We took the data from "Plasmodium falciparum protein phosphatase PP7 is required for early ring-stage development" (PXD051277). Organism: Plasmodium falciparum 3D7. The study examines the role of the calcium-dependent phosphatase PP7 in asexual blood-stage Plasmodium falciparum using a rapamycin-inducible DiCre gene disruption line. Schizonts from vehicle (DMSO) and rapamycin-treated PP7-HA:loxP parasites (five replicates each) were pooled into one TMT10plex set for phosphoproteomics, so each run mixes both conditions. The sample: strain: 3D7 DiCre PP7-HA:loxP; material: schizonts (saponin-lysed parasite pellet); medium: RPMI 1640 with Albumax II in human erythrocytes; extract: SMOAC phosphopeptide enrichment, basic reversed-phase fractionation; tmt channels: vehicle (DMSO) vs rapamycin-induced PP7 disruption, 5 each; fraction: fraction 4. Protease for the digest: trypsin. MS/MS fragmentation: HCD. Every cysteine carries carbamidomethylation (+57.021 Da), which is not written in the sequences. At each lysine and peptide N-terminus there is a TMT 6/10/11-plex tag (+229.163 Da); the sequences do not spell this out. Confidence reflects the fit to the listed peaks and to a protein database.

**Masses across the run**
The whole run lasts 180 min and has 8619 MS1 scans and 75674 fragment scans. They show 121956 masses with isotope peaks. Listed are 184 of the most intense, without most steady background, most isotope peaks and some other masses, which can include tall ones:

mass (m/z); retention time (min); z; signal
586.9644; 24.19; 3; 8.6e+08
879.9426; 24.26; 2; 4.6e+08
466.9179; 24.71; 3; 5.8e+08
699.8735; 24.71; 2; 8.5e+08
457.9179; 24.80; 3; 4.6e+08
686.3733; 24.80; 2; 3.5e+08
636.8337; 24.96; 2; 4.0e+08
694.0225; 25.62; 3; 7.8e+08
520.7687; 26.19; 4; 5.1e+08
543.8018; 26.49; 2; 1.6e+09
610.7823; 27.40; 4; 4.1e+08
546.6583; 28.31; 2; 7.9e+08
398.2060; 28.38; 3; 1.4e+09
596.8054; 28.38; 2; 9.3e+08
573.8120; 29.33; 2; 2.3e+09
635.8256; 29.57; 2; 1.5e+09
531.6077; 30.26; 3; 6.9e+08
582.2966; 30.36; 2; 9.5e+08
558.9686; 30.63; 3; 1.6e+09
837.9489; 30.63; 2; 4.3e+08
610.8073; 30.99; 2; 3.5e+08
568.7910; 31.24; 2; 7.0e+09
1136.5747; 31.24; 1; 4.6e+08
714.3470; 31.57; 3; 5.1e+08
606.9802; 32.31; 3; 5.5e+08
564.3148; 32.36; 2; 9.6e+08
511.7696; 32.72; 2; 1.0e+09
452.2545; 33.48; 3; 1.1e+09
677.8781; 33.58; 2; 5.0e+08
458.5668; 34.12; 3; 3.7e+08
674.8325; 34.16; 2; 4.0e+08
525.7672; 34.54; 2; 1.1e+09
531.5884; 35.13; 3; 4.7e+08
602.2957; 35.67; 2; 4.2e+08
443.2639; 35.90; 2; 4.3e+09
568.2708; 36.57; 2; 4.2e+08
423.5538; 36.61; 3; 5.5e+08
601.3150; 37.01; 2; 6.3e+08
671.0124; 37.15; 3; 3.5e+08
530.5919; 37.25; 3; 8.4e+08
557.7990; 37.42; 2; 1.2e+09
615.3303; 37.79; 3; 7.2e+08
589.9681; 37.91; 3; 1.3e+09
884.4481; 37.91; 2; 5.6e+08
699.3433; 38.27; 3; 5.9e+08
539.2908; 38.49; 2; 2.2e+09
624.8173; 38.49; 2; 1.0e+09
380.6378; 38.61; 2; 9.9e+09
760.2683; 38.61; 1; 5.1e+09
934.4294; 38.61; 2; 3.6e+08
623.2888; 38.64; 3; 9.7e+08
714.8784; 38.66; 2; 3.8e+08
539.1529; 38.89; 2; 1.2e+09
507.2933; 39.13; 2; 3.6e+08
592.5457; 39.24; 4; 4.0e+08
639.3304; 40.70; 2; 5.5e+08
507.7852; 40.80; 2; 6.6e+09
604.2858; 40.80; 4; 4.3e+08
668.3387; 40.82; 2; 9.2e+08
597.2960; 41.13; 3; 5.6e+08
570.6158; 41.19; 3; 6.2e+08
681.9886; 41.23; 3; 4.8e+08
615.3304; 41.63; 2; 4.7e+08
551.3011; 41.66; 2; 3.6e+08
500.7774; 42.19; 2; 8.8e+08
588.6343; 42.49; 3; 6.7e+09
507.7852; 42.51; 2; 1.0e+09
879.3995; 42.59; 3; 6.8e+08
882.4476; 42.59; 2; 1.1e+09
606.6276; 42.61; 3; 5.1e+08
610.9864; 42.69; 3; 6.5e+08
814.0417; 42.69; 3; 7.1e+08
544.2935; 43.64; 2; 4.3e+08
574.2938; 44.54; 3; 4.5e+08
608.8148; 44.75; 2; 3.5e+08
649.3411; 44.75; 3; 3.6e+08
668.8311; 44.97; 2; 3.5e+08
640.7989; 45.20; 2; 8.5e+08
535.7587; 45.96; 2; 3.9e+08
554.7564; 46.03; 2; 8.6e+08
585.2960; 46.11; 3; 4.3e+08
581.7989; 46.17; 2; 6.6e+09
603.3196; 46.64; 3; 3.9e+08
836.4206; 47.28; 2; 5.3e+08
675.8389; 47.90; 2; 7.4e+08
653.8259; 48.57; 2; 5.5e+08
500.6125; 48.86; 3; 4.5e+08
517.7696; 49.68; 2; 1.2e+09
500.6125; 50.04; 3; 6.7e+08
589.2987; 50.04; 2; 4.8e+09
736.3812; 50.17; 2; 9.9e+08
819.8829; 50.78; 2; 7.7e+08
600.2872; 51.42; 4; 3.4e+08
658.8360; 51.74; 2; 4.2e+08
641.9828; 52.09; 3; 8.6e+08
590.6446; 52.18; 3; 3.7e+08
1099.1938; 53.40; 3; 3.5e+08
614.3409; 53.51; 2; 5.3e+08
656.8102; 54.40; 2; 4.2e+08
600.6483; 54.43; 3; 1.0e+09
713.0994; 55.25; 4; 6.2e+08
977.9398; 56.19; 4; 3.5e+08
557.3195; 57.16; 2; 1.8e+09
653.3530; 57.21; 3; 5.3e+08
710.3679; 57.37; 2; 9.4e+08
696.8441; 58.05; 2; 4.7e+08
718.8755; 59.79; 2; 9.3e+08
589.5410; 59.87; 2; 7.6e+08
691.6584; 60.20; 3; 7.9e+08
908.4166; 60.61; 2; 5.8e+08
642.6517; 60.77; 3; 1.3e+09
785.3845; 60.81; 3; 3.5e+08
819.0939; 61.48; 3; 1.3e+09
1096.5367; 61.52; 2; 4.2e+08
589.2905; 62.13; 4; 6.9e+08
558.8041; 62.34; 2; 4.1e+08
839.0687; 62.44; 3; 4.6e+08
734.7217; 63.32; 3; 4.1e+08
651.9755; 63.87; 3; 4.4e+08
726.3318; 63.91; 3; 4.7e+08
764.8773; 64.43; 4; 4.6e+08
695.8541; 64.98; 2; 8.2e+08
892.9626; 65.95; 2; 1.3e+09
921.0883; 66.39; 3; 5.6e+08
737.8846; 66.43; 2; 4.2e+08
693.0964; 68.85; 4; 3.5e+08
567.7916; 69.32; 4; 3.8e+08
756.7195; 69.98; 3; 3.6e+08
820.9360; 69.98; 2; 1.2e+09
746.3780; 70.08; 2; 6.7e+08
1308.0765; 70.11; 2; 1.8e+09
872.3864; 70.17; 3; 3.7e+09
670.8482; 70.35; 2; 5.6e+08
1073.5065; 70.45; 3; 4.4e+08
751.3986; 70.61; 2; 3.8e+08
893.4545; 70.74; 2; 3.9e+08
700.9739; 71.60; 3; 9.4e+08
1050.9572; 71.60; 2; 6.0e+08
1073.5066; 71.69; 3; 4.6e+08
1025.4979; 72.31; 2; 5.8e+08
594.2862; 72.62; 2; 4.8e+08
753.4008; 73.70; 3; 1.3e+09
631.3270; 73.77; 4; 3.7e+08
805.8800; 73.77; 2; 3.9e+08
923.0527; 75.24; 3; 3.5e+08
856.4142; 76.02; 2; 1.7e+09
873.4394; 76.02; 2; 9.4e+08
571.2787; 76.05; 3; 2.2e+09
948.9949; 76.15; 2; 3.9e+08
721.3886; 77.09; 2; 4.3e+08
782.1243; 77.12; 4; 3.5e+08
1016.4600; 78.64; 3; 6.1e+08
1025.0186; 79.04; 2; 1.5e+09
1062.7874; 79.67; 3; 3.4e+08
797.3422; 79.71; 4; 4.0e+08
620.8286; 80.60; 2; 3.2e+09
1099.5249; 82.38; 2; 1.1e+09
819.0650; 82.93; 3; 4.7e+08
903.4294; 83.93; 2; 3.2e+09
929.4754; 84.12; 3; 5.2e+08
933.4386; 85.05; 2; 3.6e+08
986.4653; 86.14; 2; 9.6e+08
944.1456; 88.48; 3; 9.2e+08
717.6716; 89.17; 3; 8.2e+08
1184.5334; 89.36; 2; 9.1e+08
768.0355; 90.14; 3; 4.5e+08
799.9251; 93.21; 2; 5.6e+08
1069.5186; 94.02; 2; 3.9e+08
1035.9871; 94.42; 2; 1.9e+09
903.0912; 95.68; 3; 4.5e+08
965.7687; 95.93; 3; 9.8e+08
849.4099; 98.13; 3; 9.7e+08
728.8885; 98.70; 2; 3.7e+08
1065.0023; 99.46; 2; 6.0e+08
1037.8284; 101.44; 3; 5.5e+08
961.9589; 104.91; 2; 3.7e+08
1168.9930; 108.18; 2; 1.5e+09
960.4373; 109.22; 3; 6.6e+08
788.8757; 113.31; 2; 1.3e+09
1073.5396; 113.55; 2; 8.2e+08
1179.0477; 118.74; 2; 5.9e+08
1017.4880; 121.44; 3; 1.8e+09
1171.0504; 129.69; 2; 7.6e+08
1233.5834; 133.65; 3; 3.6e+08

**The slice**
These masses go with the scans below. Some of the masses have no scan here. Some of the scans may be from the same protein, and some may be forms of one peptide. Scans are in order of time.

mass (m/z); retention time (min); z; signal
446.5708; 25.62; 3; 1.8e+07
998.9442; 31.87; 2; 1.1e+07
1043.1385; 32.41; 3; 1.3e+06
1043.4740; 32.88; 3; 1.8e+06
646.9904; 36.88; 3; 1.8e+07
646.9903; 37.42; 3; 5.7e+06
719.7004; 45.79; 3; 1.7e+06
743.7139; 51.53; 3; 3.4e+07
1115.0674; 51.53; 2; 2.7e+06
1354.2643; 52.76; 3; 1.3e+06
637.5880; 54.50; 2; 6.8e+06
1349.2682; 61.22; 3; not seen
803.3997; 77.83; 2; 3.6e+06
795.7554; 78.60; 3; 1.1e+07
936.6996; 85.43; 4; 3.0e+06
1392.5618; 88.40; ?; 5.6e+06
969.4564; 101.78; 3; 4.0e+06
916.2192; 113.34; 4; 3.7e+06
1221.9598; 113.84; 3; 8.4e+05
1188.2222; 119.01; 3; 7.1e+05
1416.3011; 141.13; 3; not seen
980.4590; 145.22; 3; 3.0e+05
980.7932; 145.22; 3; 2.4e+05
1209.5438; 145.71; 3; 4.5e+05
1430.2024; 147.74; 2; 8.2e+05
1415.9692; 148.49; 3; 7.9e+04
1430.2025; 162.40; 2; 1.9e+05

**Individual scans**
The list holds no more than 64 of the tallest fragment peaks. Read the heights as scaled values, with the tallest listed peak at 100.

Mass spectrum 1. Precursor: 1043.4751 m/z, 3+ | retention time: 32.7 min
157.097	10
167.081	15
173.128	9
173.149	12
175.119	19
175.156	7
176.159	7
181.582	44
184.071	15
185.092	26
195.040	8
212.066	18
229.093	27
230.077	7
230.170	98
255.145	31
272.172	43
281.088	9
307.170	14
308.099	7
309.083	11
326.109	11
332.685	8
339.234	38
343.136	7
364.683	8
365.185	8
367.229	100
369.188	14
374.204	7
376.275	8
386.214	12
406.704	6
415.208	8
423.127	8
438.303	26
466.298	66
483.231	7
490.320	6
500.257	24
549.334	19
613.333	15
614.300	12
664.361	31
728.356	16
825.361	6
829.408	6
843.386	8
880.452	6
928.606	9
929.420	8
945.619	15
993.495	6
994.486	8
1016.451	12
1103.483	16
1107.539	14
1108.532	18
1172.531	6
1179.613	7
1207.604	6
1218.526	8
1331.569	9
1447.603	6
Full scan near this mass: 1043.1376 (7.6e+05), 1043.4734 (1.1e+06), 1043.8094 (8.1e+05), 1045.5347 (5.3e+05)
Marked peaks: 175.119 = y1, 272.172 = y2, 386.214 = y3, 500.257 = y4, 614.300 = y5, 929.420 = y8, 1016.451 = y9, 1103.483 = y10, 1331.569 = y12, 367.229 = b1, 466.298 = b2, 613.333 = b3, 307.170 = b3++, 728.356 = b4, 364.683 = b4++, 829.408 = b5, 415.208 = b5++, 1172.531 = b8, 255.145 = y2-NH3, 369.188 = y3-NH3, 483.231 = y4-NH3, 825.361 = y7-NH3, 549.334 = b3-CH4SO, 664.361 = b4-CH4SO, 993.495 = b7-CH4SO, 339.234 = a1, 438.303 = a2, 157.097 = internal-PS-CO, 167.081 = internal-PS-H2O, 185.092 = internal-PS, 229.093 = internal-NN, 230.077 = internal-NN(deam), 343.136 = internal-NNN, 230.170 = cleaved tag, 365.185 = b4++ 13C
Match: HVM(ox)DTNNN(deam)VPSINNNNSSSNNNNNPR as its M+1 isotope
ID confidence: 35%
Lower-ranked matches: HVM(ox)DTNN(deam)NVPSINNNNSSSNNNNNPR as its M+1 isotope 25%; HVM(ox)DTN(deam)NNVPSINNNNSSSNNNNNPR as its M+1 isotope 20%

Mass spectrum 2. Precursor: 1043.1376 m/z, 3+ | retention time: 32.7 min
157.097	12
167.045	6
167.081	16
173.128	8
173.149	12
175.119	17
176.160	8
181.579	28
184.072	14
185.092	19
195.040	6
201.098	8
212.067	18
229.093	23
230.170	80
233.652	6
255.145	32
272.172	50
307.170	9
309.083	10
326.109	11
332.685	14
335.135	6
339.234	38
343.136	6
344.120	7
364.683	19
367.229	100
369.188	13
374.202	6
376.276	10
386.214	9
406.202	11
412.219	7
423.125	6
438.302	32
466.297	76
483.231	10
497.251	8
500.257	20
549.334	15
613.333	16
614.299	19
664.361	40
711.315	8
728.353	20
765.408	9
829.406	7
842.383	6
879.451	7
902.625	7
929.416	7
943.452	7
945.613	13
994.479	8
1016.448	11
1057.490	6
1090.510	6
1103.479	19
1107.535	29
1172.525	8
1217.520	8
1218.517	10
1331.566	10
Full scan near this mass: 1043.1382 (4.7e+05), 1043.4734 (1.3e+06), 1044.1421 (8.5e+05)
Marked peaks: 175.119 = y1, 272.172 = y2, 386.214 = y3, 500.257 = y4, 614.299 = y5, 842.383 = y7, 929.416 = y8, 1016.448 = y9, 1103.479 = y10, 1217.520 = y11, 1331.566 = y12, 367.229 = b1, 466.297 = b2, 233.652 = b2++, 613.333 = b3, 307.170 = b3++, 728.353 = b4, 364.683 = b4++, 829.406 = b5, 943.452 = b6, 1057.490 = b7, 1172.525 = b8, 255.145 = y2-NH3, 369.188 = y3-NH3, 483.231 = y4-NH3, 711.315 = y6-NH3, 549.334 = b3-CH4SO, 664.361 = b4-CH4SO, 765.408 = b5-CH4SO, 406.202 = b5-H2O++, 879.451 = b6-CH4SO, 339.234 = a1, 438.302 = a2, 157.097 = internal-PS-CO, 167.081 = internal-PS-H2O, 185.092 = internal-PS, 201.098 = internal-NN-CO, 229.093 = internal-NN, 343.136 = internal-NNN, 344.120 = internal-NNN(deam), 412.219 = internal-PSIN, 230.170 = cleaved tag, 1218.517 = y11 13C
Match: HVM(ox)DTNNN(deam)VPSINNNNSSSNNNNNPR
ID confidence: 75%
Lower-ranked matches: HVM(ox)DTNNNVPSINN(deam)NNSSSNNNNNPR 5%

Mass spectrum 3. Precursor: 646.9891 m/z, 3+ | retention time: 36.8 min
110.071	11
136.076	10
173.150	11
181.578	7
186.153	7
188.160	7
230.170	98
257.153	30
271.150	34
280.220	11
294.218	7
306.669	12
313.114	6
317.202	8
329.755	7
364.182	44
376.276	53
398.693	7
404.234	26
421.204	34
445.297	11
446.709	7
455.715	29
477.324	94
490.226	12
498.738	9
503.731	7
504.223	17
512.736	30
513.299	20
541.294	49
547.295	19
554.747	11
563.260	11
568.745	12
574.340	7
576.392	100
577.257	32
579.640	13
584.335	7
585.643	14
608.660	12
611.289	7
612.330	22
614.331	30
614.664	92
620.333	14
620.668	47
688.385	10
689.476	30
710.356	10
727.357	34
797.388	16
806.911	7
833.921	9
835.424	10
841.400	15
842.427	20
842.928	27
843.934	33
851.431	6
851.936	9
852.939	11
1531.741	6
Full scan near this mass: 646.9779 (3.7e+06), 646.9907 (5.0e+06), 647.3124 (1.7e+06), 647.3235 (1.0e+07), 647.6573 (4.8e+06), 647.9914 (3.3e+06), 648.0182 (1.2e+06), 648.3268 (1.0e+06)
Marked peaks: 376.276 = y1, 547.295 = b3, 710.356 = b4, 797.388 = b5, 445.297 = y2-H3PO4, 574.340 = y3-H3PO4, 688.385 = y4-H3PO4, 614.331 = parent-H3PO4+++, 136.076 = Y immonium, 230.170 = cleaved tag
Match: TSEYSVTRNES(ph)K
ID confidence: 85%

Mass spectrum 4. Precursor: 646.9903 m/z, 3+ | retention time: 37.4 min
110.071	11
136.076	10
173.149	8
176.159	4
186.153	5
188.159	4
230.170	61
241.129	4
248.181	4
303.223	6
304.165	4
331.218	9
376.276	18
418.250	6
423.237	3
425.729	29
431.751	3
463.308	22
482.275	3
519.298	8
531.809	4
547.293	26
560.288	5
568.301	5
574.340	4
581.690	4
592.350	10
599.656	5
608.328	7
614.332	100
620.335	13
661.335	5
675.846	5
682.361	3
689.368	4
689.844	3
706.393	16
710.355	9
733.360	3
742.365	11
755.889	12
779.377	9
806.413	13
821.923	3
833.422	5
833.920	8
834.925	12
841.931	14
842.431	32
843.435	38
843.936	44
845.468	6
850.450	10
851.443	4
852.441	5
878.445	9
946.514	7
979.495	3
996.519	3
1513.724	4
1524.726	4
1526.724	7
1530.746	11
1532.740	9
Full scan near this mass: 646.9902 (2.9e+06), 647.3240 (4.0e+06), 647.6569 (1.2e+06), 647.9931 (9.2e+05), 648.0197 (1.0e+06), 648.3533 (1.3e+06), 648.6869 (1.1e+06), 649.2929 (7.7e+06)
The same precursor as scan 3. A modification may sit on another residue here, which would move the fragments between the two sites. The peaks in common include that scan's b3, b4 and y1.
Marked peaks: 376.276 = y1, 463.308 = y2, 592.350 = y3, 706.393 = y4, 431.751 = y5++, 482.275 = y6++, 531.809 = y7++, 331.218 = b1, 418.250 = b2, 547.293 = b3, 710.355 = b4, 574.340 = y3-H2O, 689.368 = y4-NH3, 845.468 = y5-NH3, 423.237 = y5-NH3++, 946.514 = y6-NH3, 755.889 = y11-H3PO4++, 779.377 = b5-H3PO4, 878.445 = b6-H3PO4, 979.495 = b7-H3PO4, 568.301 = b8-H3PO4++, 689.844 = b10-H3PO4++, 733.360 = b11-H3PO4++, 303.223 = a1, 519.298 = a3, 682.361 = a4, 614.332 = parent-H3PO4+++, 136.076 = Y immonium, 230.170 = cleaved tag
Match: TSEYS(ph)VTRNESK
ID confidence: 99%

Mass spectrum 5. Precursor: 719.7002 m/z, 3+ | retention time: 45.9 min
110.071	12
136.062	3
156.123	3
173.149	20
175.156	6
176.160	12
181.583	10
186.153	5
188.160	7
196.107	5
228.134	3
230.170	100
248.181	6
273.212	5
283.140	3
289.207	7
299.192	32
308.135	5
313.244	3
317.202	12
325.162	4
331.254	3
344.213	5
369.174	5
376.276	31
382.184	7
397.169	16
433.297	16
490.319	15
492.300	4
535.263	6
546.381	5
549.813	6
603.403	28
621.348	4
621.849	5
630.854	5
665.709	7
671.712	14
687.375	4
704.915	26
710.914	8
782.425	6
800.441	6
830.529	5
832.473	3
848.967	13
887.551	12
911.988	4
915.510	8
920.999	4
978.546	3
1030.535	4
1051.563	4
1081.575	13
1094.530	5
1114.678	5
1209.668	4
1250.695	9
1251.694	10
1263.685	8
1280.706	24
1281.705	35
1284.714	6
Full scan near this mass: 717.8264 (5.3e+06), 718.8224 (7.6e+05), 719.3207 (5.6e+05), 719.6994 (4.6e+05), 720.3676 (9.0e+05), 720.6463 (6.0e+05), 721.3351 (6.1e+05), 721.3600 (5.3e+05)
Marked peaks: 376.276 = y1, 490.319 = y2, 603.403 = y3, 832.473 = y5, 1094.530 = y7, 397.169 = b1, 915.510 = y6-CH4SO, 1030.535 = y7-CH4SO, 369.174 = a1, 230.170 = cleaved tag
Match: S(ph)PPKDDM(ox)NDINK
ID confidence: 80%

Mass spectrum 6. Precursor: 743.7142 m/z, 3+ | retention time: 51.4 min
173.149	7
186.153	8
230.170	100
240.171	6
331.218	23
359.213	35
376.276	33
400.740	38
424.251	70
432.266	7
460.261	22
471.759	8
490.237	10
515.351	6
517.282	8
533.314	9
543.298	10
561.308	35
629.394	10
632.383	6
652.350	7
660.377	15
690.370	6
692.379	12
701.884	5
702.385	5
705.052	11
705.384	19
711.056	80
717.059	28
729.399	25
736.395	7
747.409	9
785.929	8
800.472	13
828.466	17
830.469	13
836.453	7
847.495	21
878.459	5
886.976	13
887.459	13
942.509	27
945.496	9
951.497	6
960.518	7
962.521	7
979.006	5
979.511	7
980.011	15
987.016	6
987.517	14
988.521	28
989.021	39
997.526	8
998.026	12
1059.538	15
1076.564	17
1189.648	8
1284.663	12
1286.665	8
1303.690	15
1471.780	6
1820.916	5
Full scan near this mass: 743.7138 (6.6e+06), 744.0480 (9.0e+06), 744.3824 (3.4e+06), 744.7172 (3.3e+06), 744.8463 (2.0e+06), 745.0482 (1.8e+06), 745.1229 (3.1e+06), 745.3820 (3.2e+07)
Marked peaks: 376.276 = y1, 847.495 = y5, 424.251 = y5++, 962.521 = y6, 1076.564 = y7, 1189.648 = y8, 1303.690 = y9, 652.350 = y9++, 701.884 = y10++, 359.213 = b1, 460.261 = b2, 561.308 = b3, 660.377 = b4, 515.351 = y2-NH3, 629.394 = y3-NH3, 830.469 = y5-NH3, 945.496 = y6-NH3, 1059.538 = y7-NH3, 1286.665 = y9-NH3, 1471.780 = y11-H3PO4, 736.395 = y11-H3PO4++, 785.929 = y12-H3PO4++, 836.453 = y13-H3PO4++, 886.976 = y14-H3PO4++, 543.298 = b3-H2O, 729.399 = b5-H3PO4, 828.466 = b6-H3PO4, 942.509 = b7-H3PO4, 1284.663 = b10-H3PO4, 331.218 = a1, 432.266 = a2, 533.314 = a3, 632.383 = a4, 711.056 = parent-H3PO4+++, 230.170 = cleaved tag, 702.385 = y10++ 13C
Match: ETTVS(ph)VNINDSNNRK
ID confidence: 99%

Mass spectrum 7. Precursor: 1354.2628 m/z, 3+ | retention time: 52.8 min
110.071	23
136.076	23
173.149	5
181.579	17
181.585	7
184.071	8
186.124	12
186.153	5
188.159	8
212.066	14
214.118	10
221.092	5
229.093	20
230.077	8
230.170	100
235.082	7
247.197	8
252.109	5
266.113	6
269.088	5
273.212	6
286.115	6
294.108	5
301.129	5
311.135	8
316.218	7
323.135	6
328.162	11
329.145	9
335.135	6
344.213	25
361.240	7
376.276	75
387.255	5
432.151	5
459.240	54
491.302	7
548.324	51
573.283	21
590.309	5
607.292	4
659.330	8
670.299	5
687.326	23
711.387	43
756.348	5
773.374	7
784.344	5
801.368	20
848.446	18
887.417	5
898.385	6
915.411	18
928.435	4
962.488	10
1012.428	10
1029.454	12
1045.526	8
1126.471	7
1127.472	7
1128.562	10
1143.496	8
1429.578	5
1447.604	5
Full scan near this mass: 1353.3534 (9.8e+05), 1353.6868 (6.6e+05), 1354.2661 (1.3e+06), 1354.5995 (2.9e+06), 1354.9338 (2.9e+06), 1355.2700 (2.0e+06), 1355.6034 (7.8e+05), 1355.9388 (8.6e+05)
Marked peaks: 376.276 = y1, 491.302 = y2, 548.324 = y3, 711.387 = y4, 848.446 = y5, 962.488 = y6, 344.213 = b1, 459.240 = b2, 573.283 = b3, 687.326 = b4, 801.368 = b5, 915.411 = b6, 1029.454 = b7, 1143.496 = b8, 1045.526 = y7-CH4SO, 670.299 = b4-NH3, 784.344 = b5-NH3, 898.385 = b6-NH3, 1012.428 = b7-NH3, 1126.471 = b8-NH3, 1429.578 = b11-NH3, 316.218 = a1, 659.330 = a4, 773.374 = a5, 887.417 = a6, 186.124 = internal-NV-CO, 214.118 = internal-NV, 221.092 = internal-YG, 229.093 = internal-NN, 230.077 = internal-DN, 252.109 = internal-NH, 286.115 = internal-GNN, 301.129 = internal-HY, 328.162 = internal-NNV, 329.145 = internal-NVD, 335.135 = internal-YGN, 110.071 = H immonium, 136.076 = Y immonium, 230.170 = cleaved tag, 1127.472 = b8-NH3 13C
Match: NDNNNNNNSTDGVYGNNVDNVNNVM(ox)M(ox)NHYGDK
ID confidence: 90%

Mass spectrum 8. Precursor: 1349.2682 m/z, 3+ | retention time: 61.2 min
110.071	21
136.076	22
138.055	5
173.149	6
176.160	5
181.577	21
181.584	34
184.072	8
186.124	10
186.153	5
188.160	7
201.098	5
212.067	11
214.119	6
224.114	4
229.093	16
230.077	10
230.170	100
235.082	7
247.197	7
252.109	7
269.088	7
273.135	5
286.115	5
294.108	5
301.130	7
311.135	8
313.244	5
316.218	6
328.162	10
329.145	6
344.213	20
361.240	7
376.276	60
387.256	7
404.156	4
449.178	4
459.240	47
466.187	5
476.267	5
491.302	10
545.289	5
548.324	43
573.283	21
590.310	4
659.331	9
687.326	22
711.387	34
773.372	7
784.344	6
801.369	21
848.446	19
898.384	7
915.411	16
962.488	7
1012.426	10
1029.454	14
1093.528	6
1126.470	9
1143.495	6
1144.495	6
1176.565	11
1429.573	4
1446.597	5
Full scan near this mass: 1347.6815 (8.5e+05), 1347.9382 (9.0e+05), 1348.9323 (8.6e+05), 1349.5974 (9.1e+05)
Marked peaks: 376.276 = y1, 491.302 = y2, 548.324 = y3, 711.387 = y4, 848.446 = y5, 962.488 = y6, 1093.528 = y7, 344.213 = b1, 459.240 = b2, 573.283 = b3, 687.326 = b4, 801.369 = b5, 915.411 = b6, 1029.454 = b7, 1143.495 = b8, 1446.597 = b11, 1176.565 = y8-CH4SO, 784.344 = b5-NH3, 898.384 = b6-NH3, 1012.426 = b7-NH3, 1126.470 = b8-NH3, 1429.573 = b11-NH3, 316.218 = a1, 545.289 = a3, 659.331 = a4, 773.372 = a5, 186.124 = internal-NV-CO, 201.098 = internal-NN-CO, 214.119 = internal-NV, 224.114 = internal-NH-CO, 229.093 = internal-NN, 230.077 = internal-DN, 252.109 = internal-NH, 273.135 = internal-HY-CO, 286.115 = internal-GNN, 301.130 = internal-HY, 328.162 = internal-NNV, 329.145 = internal-NVD, 449.178 = internal-YGNN, 110.071 = H immonium, 136.076 = Y immonium, 230.170 = cleaved tag, 1144.495 = b8 13C
Match: NDNNNNNNSTDGVYGNNVDNVNNVM(ox)MNHYGDK as its M+1 isotope
ID confidence: 85%

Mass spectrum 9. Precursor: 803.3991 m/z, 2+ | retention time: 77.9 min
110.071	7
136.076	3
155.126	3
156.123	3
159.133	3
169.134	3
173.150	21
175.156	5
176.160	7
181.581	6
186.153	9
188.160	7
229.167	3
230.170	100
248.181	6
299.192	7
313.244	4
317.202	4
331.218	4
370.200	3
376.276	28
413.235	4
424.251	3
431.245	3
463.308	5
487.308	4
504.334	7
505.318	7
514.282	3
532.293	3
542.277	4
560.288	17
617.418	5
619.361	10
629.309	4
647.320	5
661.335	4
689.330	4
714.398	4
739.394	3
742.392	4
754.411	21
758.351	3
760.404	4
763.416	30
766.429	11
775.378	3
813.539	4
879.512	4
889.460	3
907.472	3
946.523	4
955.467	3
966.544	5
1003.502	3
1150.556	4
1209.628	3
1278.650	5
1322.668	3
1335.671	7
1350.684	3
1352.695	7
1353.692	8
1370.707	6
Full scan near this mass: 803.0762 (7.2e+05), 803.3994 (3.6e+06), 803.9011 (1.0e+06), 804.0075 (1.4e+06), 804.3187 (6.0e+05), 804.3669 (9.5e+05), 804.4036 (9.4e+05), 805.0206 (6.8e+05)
Marked peaks: 376.276 = y1, 505.318 = y2, 619.361 = y3, 766.429 = y4, 879.512 = y5, 317.202 = b1, 431.245 = b2, 560.288 = b3, 487.308 = y2-H2O, 413.235 = b2-H2O, 542.277 = b3-H2O, 629.309 = b4-H3PO4, 742.392 = b5-H3PO4, 889.460 = b6-H3PO4, 1003.502 = b7-H3PO4, 532.293 = a3, 754.411 = parent-H3PO4++, 230.170 = cleaved tag
Match: SNES(ph)LFNEK
ID confidence: 85%
Lower-ranked matches: S(ph)NESLFNEK 15%
The fragments leave the site open.

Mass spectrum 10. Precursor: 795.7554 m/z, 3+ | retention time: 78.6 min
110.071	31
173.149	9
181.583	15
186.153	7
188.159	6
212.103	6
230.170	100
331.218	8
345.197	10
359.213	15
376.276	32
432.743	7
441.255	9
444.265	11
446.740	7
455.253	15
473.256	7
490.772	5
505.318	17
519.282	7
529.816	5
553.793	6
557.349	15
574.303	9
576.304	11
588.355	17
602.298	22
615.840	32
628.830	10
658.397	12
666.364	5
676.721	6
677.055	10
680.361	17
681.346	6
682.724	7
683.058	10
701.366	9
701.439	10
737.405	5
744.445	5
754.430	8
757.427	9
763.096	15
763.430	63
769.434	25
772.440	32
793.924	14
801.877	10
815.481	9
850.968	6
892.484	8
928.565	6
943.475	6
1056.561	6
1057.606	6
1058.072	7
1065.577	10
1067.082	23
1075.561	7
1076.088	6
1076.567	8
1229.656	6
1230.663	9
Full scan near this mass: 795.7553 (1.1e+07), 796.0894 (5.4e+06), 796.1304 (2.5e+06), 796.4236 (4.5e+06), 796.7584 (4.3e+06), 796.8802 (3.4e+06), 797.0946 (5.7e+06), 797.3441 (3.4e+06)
Marked peaks: 376.276 = y1, 505.318 = y2, 892.484 = y11++, 359.213 = b1, 473.256 = b2, 602.298 = b3, 701.366 = b4, 529.816 = b5++, 1230.663 = b7, 615.840 = b7++, 680.361 = b8++, 793.924 = b10++, 588.355 = y3-H3PO4, 701.439 = y4-H3PO4, 815.481 = y5-H3PO4, 928.565 = y6-H3PO4, 1057.606 = y7-H3PO4, 1229.656 = y9-H3PO4, 331.218 = a1, 574.303 = a3, 763.096 = parent-H3PO4+++, 230.170 = cleaved tag
Match: ENEVKGDELNLT(ph)EK
ID confidence: 99%

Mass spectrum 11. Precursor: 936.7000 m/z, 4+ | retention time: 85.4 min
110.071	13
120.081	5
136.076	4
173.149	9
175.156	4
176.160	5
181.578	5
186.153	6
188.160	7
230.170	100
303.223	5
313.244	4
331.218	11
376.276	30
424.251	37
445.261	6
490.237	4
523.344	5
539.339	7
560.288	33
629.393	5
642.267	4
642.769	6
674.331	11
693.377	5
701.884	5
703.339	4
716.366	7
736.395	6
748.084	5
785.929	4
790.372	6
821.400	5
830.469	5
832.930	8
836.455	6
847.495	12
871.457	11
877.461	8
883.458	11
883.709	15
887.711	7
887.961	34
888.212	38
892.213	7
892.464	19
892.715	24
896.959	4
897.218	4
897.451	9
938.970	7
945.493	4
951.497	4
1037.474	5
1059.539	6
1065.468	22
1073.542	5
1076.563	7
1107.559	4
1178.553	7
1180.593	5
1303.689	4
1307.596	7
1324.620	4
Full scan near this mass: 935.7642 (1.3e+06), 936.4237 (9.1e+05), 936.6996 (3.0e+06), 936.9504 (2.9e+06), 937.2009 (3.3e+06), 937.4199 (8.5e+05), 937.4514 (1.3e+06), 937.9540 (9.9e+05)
Compared with scan 6, the neutral mass is about 1514.65 Da heavier. Shared peaks include scan 6's y1, y5, y5++, y7, y9 and y10++.
Marked peaks: 376.276 = y1, 847.495 = y5, 424.251 = y5++, 1076.563 = y7, 1303.689 = y9, 701.884 = y10++, 331.218 = b1, 445.261 = b2, 560.288 = b3, 674.331 = b4, 821.400 = b5, 1065.468 = b7, 1178.553 = b8, 1307.596 = b9, 832.930 = b10++, 897.451 = b11++, 629.393 = y3-NH3, 830.469 = y5-NH3, 945.493 = y6-NH3, 1059.539 = y7-NH3, 693.377 = y10-NH3++, 736.395 = y11-H3PO4++, 785.929 = y12-H3PO4++, 836.455 = y13-H3PO4++, 938.970 = b12-H3PO4++, 303.223 = a1, 1037.474 = a7, 120.081 = F immonium, 230.170 = cleaved tag
Match: TNDNFDEIEKET(ph)TVS(ph)VNINDSNNRK
ID confidence: 95%

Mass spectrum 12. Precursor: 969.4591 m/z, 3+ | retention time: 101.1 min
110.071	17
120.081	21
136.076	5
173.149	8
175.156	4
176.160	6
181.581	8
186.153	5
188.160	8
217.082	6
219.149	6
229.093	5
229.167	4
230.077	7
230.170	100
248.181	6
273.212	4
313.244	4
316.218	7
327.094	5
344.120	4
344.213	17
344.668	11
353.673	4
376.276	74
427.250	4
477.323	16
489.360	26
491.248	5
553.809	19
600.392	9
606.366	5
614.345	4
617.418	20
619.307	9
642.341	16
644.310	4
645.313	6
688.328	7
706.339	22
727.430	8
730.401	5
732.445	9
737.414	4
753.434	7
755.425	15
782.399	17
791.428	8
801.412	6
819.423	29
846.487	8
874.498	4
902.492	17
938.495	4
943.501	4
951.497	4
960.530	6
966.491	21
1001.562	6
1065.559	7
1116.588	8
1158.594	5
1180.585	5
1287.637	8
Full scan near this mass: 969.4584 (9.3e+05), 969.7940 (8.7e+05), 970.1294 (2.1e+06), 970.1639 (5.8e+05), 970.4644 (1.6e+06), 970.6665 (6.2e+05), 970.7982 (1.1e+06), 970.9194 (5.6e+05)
Marked peaks: 376.276 = y1, 489.360 = y2, 617.418 = y3, 732.445 = y4, 846.487 = y5, 960.530 = y6, 344.213 = b1, 491.248 = b2, 619.307 = b3, 706.339 = b4, 819.423 = b5, 966.491 = b6, 1065.559 = b7, 1180.585 = b8, 600.392 = y3-NH3, 943.501 = y6-NH3, 1158.594 = y8-H3PO4, 1287.637 = y9-H3PO4, 427.250 = b2-CH4SO, 642.341 = b4-CH4SO, 688.328 = b4-H2O, 755.425 = b5-CH4SO, 801.412 = b5-H2O, 902.492 = b6-CH4SO, 1001.562 = b7-CH4SO, 1116.588 = b8-CH4SO, 316.218 = a1, 791.428 = a5, 938.495 = a6, 229.093 = internal-NN, 230.077 = internal-DN, 344.120 = internal-DNN, 120.081 = F immonium, 230.170 = cleaved tag
Match: NM(ox)QSIFVDNNLES(ph)ENNDQLK
ID confidence: 99%

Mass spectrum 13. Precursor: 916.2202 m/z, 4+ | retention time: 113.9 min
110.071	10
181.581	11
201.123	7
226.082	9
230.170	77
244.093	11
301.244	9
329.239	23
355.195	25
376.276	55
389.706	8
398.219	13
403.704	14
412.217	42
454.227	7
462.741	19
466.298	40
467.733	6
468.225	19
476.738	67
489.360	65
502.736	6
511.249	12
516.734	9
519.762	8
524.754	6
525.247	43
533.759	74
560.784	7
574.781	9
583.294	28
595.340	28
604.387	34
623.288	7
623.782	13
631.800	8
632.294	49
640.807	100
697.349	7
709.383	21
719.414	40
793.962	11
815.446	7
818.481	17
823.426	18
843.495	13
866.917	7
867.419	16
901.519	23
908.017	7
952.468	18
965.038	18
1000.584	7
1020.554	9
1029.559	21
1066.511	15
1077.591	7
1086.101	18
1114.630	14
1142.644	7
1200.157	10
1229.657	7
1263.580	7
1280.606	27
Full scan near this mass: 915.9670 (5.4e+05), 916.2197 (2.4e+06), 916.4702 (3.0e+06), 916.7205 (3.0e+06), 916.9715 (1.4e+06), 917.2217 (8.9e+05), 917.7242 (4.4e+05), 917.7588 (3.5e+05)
Marked peaks: 376.276 = y1, 489.360 = y2, 604.387 = y3, 719.414 = y4, 818.481 = y5, 329.239 = b1, 466.298 = b2, 595.340 = b3, 709.383 = b4, 355.195 = b4++, 823.426 = b5, 412.217 = b5++, 952.468 = b6, 476.738 = b6++, 1066.511 = b7, 533.759 = b7++, 583.294 = b8++, 1280.606 = b9, 640.807 = b9++, 697.349 = b10++, 901.519 = y6-H3PO4, 1000.584 = y7-H3PO4, 1114.630 = y8-H3PO4, 1229.657 = y9-H3PO4, 793.962 = y10-H3PO4++, 843.495 = y11-H3PO4++, 908.017 = y12-H3PO4++, 965.038 = y13-H3PO4++, 1029.559 = y14-H3PO4++, 1086.101 = y15-H3PO4++, 1142.644 = y16-H3PO4++, 1200.157 = y17-H3PO4++, 403.704 = b5-NH3++, 467.733 = b6-H2O++, 468.225 = b6-NH3++, 524.754 = b7-H2O++, 525.247 = b7-NH3++, 574.781 = b8-NH3++, 1263.580 = b9-NH3, 631.800 = b9-H2O++, 632.294 = b9-NH3++, 866.917 = b13-NH3++, 301.244 = a1, 226.082 = internal-EN-H2O, 244.093 = internal-EN, 110.071 = H immonium, 230.170 = cleaved tag
Match: VHENNENVDILENEVKDNVT(ph)VDDIK
ID confidence: 99%

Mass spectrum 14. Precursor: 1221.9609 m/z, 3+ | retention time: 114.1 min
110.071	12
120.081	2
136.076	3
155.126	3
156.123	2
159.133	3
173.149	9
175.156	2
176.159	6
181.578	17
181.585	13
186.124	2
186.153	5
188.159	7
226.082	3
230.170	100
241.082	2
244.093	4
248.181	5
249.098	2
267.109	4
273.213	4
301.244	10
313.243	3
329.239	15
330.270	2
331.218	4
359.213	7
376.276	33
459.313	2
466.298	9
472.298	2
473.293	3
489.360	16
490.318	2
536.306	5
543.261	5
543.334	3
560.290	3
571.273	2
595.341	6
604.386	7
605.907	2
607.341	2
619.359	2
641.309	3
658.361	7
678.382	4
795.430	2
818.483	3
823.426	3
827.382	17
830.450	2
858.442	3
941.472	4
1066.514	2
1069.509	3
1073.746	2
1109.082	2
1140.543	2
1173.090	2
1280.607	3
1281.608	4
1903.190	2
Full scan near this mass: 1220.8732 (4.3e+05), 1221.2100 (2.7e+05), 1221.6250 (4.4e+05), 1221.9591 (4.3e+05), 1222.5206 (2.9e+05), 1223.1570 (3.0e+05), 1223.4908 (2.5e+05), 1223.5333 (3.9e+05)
Marked peaks: 376.276 = y1, 489.360 = y2, 604.386 = y3, 818.483 = y5, 329.239 = b1, 466.298 = b2, 595.341 = b3, 823.426 = b5, 1066.514 = b7, 1280.607 = b9, 301.244 = a1, 795.430 = a5, 110.071 = H immonium, 230.170 = cleaved tag, 1281.608 = b9 13C
Match: VHENNENVDILENEVKDNVT(ph)VDDIK as its M+2 isotope
ID confidence: 90%

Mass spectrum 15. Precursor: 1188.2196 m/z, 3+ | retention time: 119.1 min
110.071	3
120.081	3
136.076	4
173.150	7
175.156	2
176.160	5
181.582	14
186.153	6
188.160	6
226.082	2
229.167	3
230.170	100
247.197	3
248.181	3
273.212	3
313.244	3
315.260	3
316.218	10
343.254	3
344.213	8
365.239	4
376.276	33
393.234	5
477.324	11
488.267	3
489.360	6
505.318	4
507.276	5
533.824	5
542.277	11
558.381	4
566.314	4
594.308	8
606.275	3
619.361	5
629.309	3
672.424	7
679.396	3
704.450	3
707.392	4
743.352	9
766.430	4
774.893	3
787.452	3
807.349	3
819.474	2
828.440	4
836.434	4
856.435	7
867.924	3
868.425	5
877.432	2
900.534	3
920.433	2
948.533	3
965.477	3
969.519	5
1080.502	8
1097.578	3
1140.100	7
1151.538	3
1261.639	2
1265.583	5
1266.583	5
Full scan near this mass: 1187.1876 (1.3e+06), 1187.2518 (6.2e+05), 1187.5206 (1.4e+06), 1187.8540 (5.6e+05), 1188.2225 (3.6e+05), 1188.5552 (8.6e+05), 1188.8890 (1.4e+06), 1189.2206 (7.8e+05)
Compared with scan 9, this peptide measures about 1956.85 Da heavier. Recurring here: that scan's y1, y2, y3 and y4.
Marked peaks: 376.276 = y1, 505.318 = y2, 619.361 = y3, 766.430 = y4, 344.213 = b1, 606.275 = b3, 807.349 = b5, 920.433 = b6, 948.533 = y6-H3PO4, 542.277 = b3-CH4SO, 629.309 = b4-CH4SO, 743.352 = b5-CH4SO, 856.435 = b6-CH4SO, 969.519 = b7-CH4SO, 1097.578 = b8-CH4SO, 316.218 = a1, 120.081 = F immonium, 230.170 = cleaved tag
Match: NM(ox)DSNLLQNEVDMKS(ph)NES(ph)LFNEK
ID confidence: 90%

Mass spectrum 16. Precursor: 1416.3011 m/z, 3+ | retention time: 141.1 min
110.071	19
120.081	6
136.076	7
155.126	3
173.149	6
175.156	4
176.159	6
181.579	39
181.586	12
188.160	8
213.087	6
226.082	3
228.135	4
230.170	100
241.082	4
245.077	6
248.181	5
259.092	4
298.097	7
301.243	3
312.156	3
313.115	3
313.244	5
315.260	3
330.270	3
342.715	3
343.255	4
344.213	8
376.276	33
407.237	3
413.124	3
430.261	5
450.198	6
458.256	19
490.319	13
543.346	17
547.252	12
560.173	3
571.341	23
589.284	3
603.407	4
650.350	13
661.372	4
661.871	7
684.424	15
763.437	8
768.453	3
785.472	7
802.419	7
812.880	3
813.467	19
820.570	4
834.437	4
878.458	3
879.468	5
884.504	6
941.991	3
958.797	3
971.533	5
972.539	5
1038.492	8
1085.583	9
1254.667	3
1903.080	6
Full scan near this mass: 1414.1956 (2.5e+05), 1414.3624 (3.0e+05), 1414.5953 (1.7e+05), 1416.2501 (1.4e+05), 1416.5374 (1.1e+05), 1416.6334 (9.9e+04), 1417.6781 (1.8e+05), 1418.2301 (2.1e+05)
Marked peaks: 376.276 = y1, 490.319 = y2, 650.350 = y3, 763.437 = y4, 878.458 = y5, 1038.492 = y6, 344.213 = b2, 458.256 = b3, 571.341 = b4, 684.424 = b5, 813.467 = b6, 884.504 = b7, 971.533 = b8, 1085.583 = b9, 430.261 = a3, 543.346 = a4, 785.472 = a6, 413.124 = internal-HCD, 110.071 = H immonium, 120.081 = F immonium, 136.076 = Y immonium, 230.170 = cleaved tag, 879.468 = y5 13C, 972.539 = b8 13C
Match: GGNIIEASNVS(ph)LEAITEEDIFDS(ph)NYHCDICNK as its M+1 isotope
ID confidence: 20%
Lower-ranked matches: GGNIIEASNVSLEAITEEDIFDS(ph)NY(ph)HCDICNK as its M+1 isotope 20%; GGNIIEASNVS(ph)LEAITEEDIFDSNY(ph)HCDICNK as its M+1 isotope 15%; GGNIIEASNVSLEAIT(ph)EEDIFDS(ph)NYHCDICNK as its M+1 isotope 10%
The fragments leave the site open.

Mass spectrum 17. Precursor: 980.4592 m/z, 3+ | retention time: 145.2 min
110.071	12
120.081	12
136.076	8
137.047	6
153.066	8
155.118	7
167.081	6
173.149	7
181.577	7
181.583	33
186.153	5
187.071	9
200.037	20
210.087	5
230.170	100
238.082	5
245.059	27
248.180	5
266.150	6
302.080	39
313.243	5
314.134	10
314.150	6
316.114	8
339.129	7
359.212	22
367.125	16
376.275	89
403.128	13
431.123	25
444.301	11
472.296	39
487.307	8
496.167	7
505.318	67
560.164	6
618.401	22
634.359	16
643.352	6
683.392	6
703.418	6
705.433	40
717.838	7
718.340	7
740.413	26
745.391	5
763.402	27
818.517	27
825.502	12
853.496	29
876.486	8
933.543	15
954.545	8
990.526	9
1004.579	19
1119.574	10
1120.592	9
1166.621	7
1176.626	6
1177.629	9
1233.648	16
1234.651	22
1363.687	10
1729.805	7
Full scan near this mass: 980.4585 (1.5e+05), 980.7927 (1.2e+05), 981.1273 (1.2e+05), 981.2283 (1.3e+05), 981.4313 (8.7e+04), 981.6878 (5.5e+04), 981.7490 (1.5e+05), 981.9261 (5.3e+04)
Marked peaks: 376.275 = y1, 505.318 = y2, 634.359 = y3, 763.402 = y4, 876.486 = y5, 990.526 = y6, 1119.574 = y7, 359.212 = b1, 472.296 = b2, 683.392 = b4, 740.413 = b5, 853.496 = b6, 954.545 = b7, 487.307 = y2-H2O, 745.391 = y4-H2O, 1166.621 = b9-H3PO4, 444.301 = a2, 825.502 = a6, 120.081 = F immonium, 230.170 = cleaved tag
Match: EIPNGITET(ph)FES(ph)IENIEEEK
ID confidence: 95%

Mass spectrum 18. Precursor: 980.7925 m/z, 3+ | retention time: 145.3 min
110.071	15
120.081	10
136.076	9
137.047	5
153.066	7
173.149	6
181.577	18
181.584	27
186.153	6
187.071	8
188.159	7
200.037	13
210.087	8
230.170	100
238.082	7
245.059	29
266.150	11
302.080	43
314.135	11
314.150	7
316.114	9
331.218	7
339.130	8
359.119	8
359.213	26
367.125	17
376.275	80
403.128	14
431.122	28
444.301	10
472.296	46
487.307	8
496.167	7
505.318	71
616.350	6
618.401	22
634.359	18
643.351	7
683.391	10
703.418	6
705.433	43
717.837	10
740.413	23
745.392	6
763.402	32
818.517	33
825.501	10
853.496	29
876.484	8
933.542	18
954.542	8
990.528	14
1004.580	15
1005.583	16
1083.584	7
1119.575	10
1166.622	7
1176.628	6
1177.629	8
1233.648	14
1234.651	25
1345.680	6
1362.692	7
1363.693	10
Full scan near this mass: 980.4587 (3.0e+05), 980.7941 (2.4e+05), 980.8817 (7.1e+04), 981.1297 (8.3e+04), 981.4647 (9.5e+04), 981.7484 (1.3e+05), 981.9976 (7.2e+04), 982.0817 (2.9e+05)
Marked peaks: 376.275 = y1, 505.318 = y2, 634.359 = y3, 763.402 = y4, 876.484 = y5, 990.528 = y6, 1119.575 = y7, 359.213 = b1, 472.296 = b2, 683.391 = b4, 740.413 = b5, 853.496 = b6, 954.542 = b7, 1083.584 = b8, 487.307 = y2-H2O, 616.350 = y3-H2O, 745.392 = y4-H2O, 1166.622 = b9-H3PO4, 331.218 = a1, 444.301 = a2, 825.501 = a6, 120.081 = F immonium, 230.170 = cleaved tag
Match: EIPNGITET(ph)FES(ph)IENIEEEK as its M+1 isotope
ID confidence: 98%

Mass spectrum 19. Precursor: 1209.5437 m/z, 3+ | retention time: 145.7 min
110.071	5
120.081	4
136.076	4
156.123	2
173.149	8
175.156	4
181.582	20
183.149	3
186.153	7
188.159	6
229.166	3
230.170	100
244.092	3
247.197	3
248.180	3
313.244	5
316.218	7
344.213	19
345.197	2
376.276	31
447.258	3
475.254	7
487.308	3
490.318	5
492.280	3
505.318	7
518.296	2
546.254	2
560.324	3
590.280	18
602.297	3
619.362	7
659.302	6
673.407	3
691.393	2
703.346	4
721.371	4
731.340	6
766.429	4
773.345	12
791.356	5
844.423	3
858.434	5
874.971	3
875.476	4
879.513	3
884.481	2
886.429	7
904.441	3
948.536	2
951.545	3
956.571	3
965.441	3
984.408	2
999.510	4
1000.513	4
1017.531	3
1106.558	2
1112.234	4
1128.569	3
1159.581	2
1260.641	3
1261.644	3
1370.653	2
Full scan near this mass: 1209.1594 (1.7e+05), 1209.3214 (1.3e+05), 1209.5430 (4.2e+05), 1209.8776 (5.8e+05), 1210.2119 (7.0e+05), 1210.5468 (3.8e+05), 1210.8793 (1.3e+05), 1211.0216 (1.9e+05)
Relative to scan 15, this peptide measures about 63.97 Da heavier. The peaks in common include scan 15's b1, y1, y2, y3 and y4. Moved by the same mass: that scan's b6 to 984.408.
Marked peaks: 376.276 = y1, 505.318 = y2, 619.362 = y3, 766.429 = y4, 879.513 = y5, 344.213 = b1, 475.254 = b2, 590.280 = b3, 984.408 = b6, 487.308 = y2-H2O, 948.536 = y6-H3PO4, 858.434 = y10-H3PO4++, 659.302 = b4-H3PO4, 773.345 = b5-H3PO4, 886.429 = b6-H3PO4, 999.510 = b7-H3PO4, 1370.653 = b10-H3PO4, 316.218 = a1, 447.258 = a2, 120.081 = F immonium, 230.170 = cleaved tag, 1000.513 = b7-H3PO4 13C
Match: NMDS(ph)NLLQNEVDMKS(ph)NES(ph)LFNEK
ID confidence: 85%

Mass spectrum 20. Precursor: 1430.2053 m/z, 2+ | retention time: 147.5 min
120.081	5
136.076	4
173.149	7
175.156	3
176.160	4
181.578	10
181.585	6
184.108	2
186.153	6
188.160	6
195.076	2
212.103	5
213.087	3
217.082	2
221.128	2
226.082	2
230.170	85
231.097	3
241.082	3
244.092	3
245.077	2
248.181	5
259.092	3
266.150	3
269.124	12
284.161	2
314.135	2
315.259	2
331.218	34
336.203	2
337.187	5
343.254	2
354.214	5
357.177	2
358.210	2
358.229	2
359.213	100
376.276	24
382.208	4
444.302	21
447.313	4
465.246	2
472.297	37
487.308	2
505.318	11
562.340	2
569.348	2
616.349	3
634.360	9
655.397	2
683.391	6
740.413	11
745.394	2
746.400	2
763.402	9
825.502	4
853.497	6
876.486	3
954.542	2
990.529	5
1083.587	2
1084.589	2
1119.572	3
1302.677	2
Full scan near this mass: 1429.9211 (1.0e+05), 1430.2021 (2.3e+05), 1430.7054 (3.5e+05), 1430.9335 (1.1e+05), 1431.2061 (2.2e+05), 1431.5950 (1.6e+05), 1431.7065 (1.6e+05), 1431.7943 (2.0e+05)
Compared with scan 17, the neutral mass is about 79.96 Da lighter. Shared peaks include scan 17's b7, y1, y2, y3, y4, y5, y6 and y7.
Marked peaks: 376.276 = y1, 505.318 = y2, 634.360 = y3, 763.402 = y4, 876.486 = y5, 990.529 = y6, 1119.572 = y7, 359.213 = b1, 472.297 = b2, 569.348 = b3, 683.391 = b4, 740.413 = b5, 853.497 = b6, 954.542 = b7, 1083.587 = b8, 487.308 = y2-H2O, 616.349 = y3-H2O, 745.394 = y4-H2O, 331.218 = a1, 444.302 = a2, 655.397 = a4, 825.502 = a6, 184.108 = internal-PN-CO, 212.103 = internal-PN, 213.087 = internal-TE-H2O, 226.082 = internal-EN-H2O, 231.097 = internal-TE, 241.082 = internal-EE-H2O, 244.092 = internal-EN, 259.092 = internal-EE, 269.124 = internal-PNG, 357.177 = internal-IEN, 382.208 = internal-IPNG, 120.081 = F immonium, 230.170 = cleaved tag, 1084.589 = b8 13C
Match: EIPNGITETFES(ph)IENIEEEK
ID confidence: 70%
Lower-ranked matches: EIPNGITET(ph)FESIENIEEEK 30%
The fragments leave the site open.

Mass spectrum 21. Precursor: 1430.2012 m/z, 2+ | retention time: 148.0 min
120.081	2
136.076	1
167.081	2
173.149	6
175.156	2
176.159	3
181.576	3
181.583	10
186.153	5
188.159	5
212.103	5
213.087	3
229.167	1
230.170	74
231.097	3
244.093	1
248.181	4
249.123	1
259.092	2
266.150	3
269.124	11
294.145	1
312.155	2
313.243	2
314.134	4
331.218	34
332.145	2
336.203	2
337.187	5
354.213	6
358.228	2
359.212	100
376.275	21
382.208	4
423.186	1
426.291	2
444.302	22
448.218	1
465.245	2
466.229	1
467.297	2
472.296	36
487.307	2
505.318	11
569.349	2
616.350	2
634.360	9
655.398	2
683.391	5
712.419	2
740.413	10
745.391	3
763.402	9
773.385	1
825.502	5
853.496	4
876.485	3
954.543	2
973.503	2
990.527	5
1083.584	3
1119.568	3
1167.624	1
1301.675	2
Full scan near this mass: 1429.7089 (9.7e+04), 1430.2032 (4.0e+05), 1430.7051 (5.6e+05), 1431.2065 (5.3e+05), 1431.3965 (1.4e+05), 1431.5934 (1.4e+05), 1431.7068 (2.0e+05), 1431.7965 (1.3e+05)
Against scan 17, this peptide measures about 79.97 Da lighter. Recurring here: that scan's b7, y1, y2, y3, y4, y5, y6 and y7.
Marked peaks: 376.275 = y1, 505.318 = y2, 634.360 = y3, 763.402 = y4, 876.485 = y5, 990.527 = y6, 1119.568 = y7, 359.212 = b1, 472.296 = b2, 569.349 = b3, 683.391 = b4, 740.413 = b5, 853.496 = b6, 954.543 = b7, 1083.584 = b8, 487.307 = y2-H2O, 616.350 = y3-H2O, 745.391 = y4-H2O, 973.503 = y6-NH3, 1301.675 = y9-H3PO4, 331.218 = a1, 444.302 = a2, 655.398 = a4, 712.419 = a5, 825.502 = a6, 212.103 = internal-PN, 213.087 = internal-TE-H2O, 231.097 = internal-TE, 244.093 = internal-EN, 249.123 = internal-TF, 259.092 = internal-EE, 269.124 = internal-PNG, 314.134 = internal-TET-H2O, 332.145 = internal-TET, 382.208 = internal-IPNG, 120.081 = F immonium, 230.170 = cleaved tag
Match: EIPNGITETFES(ph)IENIEEEK
ID confidence: 90%
Lower-ranked matches: EIPNGITET(ph)FESIENIEEEK 5%
The fragments leave the site open.

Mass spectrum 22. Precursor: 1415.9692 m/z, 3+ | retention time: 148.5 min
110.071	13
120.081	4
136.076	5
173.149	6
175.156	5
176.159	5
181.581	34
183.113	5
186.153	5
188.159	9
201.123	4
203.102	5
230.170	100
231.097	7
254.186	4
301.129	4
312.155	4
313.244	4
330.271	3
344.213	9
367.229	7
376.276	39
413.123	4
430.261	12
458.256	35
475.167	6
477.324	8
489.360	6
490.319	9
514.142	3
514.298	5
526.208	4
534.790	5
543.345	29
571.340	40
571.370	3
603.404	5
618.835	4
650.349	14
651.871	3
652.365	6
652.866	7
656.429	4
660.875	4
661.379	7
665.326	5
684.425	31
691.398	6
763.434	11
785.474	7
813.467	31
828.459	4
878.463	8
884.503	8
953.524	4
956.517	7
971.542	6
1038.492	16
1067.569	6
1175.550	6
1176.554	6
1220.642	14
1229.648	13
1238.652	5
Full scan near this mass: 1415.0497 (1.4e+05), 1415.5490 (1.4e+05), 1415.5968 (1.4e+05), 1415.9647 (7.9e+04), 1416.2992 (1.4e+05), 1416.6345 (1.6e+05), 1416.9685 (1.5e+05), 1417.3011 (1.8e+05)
Marked peaks: 376.276 = y1, 490.319 = y2, 650.349 = y3, 763.434 = y4, 878.463 = y5, 1038.492 = y6, 1175.550 = y7, 344.213 = b2, 458.256 = b3, 571.340 = b4, 684.425 = b5, 813.467 = b6, 884.503 = b7, 971.542 = b8, 953.524 = b8-H2O, 1067.569 = b9-H2O, 430.261 = a3, 543.345 = a4, 656.429 = a5, 785.474 = a6, 203.102 = internal-TE-CO, 231.097 = internal-TE, 301.129 = internal-YH, 413.123 = internal-HCD, 475.167 = internal-TEED, 526.208 = internal-HCDI, 110.071 = H immonium, 120.081 = F immonium, 136.076 = Y immonium, 230.170 = cleaved tag, 1176.554 = y7 13C
Match: GGNIIEASNVS(ph)LEAITEEDIFDS(ph)NYHCDICNK
ID confidence: 25%
Lower-ranked matches: GGNIIEASNVS(ph)LEAIT(ph)EEDIFDSNYHCDICNK 10%; GGNIIEASNVS(ph)LEAITEEDIFDSNY(ph)HCDICNK 10%; GGNIIEAS(ph)NVSLEAITEEDIFDS(ph)NYHCDICNK 10%
The fragments leave the site open.

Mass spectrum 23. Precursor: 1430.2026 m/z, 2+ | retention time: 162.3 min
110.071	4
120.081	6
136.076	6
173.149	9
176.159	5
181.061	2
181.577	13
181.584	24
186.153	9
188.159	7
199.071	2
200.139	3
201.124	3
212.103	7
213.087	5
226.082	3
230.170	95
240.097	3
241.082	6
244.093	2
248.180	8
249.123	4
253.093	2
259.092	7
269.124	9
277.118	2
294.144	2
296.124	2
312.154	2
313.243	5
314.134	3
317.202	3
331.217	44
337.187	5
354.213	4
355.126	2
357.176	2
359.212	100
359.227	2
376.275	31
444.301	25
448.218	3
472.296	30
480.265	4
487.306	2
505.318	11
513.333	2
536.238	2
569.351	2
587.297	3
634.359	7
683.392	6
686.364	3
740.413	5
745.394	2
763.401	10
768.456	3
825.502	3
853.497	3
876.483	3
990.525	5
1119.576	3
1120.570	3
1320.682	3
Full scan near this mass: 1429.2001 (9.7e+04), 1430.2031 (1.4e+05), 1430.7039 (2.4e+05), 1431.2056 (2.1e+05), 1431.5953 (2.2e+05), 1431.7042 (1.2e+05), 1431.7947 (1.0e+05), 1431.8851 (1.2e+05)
The same precursor as scan 21, but 14 min later. The peaks in common include that scan's b6, y1, y2, y3, y4, y5, y6 and y7.
Marked peaks: 376.275 = y1, 505.318 = y2, 634.359 = y3, 763.401 = y4, 876.483 = y5, 990.525 = y6, 1119.576 = y7, 359.212 = b1, 472.296 = b2, 569.351 = b3, 683.392 = b4, 740.413 = b5, 853.497 = b6, 487.306 = y2-H2O, 745.394 = y4-H2O, 331.217 = a1, 444.301 = a2, 825.502 = a6, 212.103 = internal-PN, 226.082 = internal-EN-H2O, 241.082 = internal-EE-H2O, 244.093 = internal-EN, 249.123 = internal-TF, 259.092 = internal-EE, 269.124 = internal-PNG, 277.118 = internal-FE, 357.176 = internal-IEN, 120.081 = F immonium, 230.170 = cleaved tag
Match: EIPNGITETFES(ph)IENIEEEK
ID confidence: 60%
Lower-ranked matches: EIPNGIT(ph)ETFESIENIEEEK 20%; EIPNGITET(ph)FESIENIEEEK 15%
The fragments leave the site open.

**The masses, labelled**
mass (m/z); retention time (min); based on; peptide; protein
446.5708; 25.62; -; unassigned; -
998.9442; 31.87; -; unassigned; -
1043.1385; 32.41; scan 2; HVM(ox)DTNNN(deam)VPSINNNNSSSNNNNNPR (uncertain); Transcriptional coactivator ADA2 (Q8IJP9), if the peptide is right
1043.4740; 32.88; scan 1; HVM(ox)DTNNN(deam)VPSINNNNSSSNNNNNPR as its M+1 isotope (uncertain); Transcriptional coactivator ADA2 (Q8IJP9)
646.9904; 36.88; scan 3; TSEYSVTRNES(ph)K; Transcriptional coactivator ADA2 (Q8IJP9)
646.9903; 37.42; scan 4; TSEYS(ph)VTRNESK; Transcriptional coactivator ADA2 (Q8IJP9)
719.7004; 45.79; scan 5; S(ph)PPKDDM(ox)NDINK (uncertain); Transcriptional coactivator ADA2 (Q8IJP9), if the peptide is right
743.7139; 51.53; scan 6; ETTVS(ph)VNINDSNNRK; Transcriptional coactivator ADA2 (Q8IJP9)
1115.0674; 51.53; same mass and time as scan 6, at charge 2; ETTVS(ph)VNINDSNNRK; Transcriptional coactivator ADA2 (Q8IJP9)
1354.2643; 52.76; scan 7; NDNNNNNNSTDGVYGNNVDNVNNVM(ox)M(ox)NHYGDK; Transcriptional coactivator ADA2 (Q8IJP9)
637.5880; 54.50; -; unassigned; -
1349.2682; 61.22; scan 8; NDNNNNNNSTDGVYGNNVDNVNNVM(ox)MNHYGDK as its M+1 isotope; Transcriptional coactivator ADA2 (Q8IJP9)
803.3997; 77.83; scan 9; SNES(ph)LFNEK (site uncertain); Transcriptional coactivator ADA2 (Q8IJP9)
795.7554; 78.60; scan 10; ENEVKGDELNLT(ph)EK; Transcriptional coactivator ADA2 (Q8IJP9)
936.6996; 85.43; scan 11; TNDNFDEIEKET(ph)TVS(ph)VNINDSNNRK; Transcriptional coactivator ADA2 (Q8IJP9)
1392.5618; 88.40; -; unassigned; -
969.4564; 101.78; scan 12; NM(ox)QSIFVDNNLES(ph)ENNDQLK; Transcriptional coactivator ADA2 (Q8IJP9)
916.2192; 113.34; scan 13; VHENNENVDILENEVKDNVT(ph)VDDIK; Transcriptional coactivator ADA2 (Q8IJP9)
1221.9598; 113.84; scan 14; VHENNENVDILENEVKDNVT(ph)VDDIK as its M+2 isotope; Transcriptional coactivator ADA2 (Q8IJP9)
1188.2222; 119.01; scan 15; NM(ox)DSNLLQNEVDMKS(ph)NES(ph)LFNEK; Transcriptional coactivator ADA2 (Q8IJP9)
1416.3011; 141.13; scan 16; GGNIIEASNVS(ph)LEAITEEDIFDS(ph)NYHCDICNK as its M+1 isotope (only a guess); Transcriptional coactivator ADA2 (Q8IJP9), if the peptide is right
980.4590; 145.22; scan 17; EIPNGITET(ph)FES(ph)IENIEEEK; Transcriptional coactivator ADA2 (Q8IJP9)
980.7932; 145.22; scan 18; EIPNGITET(ph)FES(ph)IENIEEEK as its M+1 isotope; Transcriptional coactivator ADA2 (Q8IJP9)
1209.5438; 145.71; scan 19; NMDS(ph)NLLQNEVDMKS(ph)NES(ph)LFNEK; Transcriptional coactivator ADA2 (Q8IJP9)
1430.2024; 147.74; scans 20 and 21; EIPNGITETFES(ph)IENIEEEK (site uncertain); Transcriptional coactivator ADA2 (Q8IJP9)
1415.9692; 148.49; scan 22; GGNIIEASNVS(ph)LEAITEEDIFDS(ph)NYHCDICNK (only a guess); Transcriptional coactivator ADA2 (Q8IJP9), if the peptide is right
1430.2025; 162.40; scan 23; EIPNGITETFES(ph)IENIEEEK (site uncertain); Transcriptional coactivator ADA2 (Q8IJP9)

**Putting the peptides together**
- Scans 1, 3, 4, 6, 7, 8, 9, 10, 11, 12, 13, 14, 15, 17, 18, 19, 20, 21 and 23: 11 peptides of Transcriptional coactivator ADA2 (PF3D7_1014600, Q8IJP9). These scans cover residues 761-792, 1036-1061, 2141-2174, 2206-2228, 2247-2271, 2275-2294, 2404-2428 and 2463-2474 of its 2578 residues. Scans 2, 5, 16 and 22 may belong here too.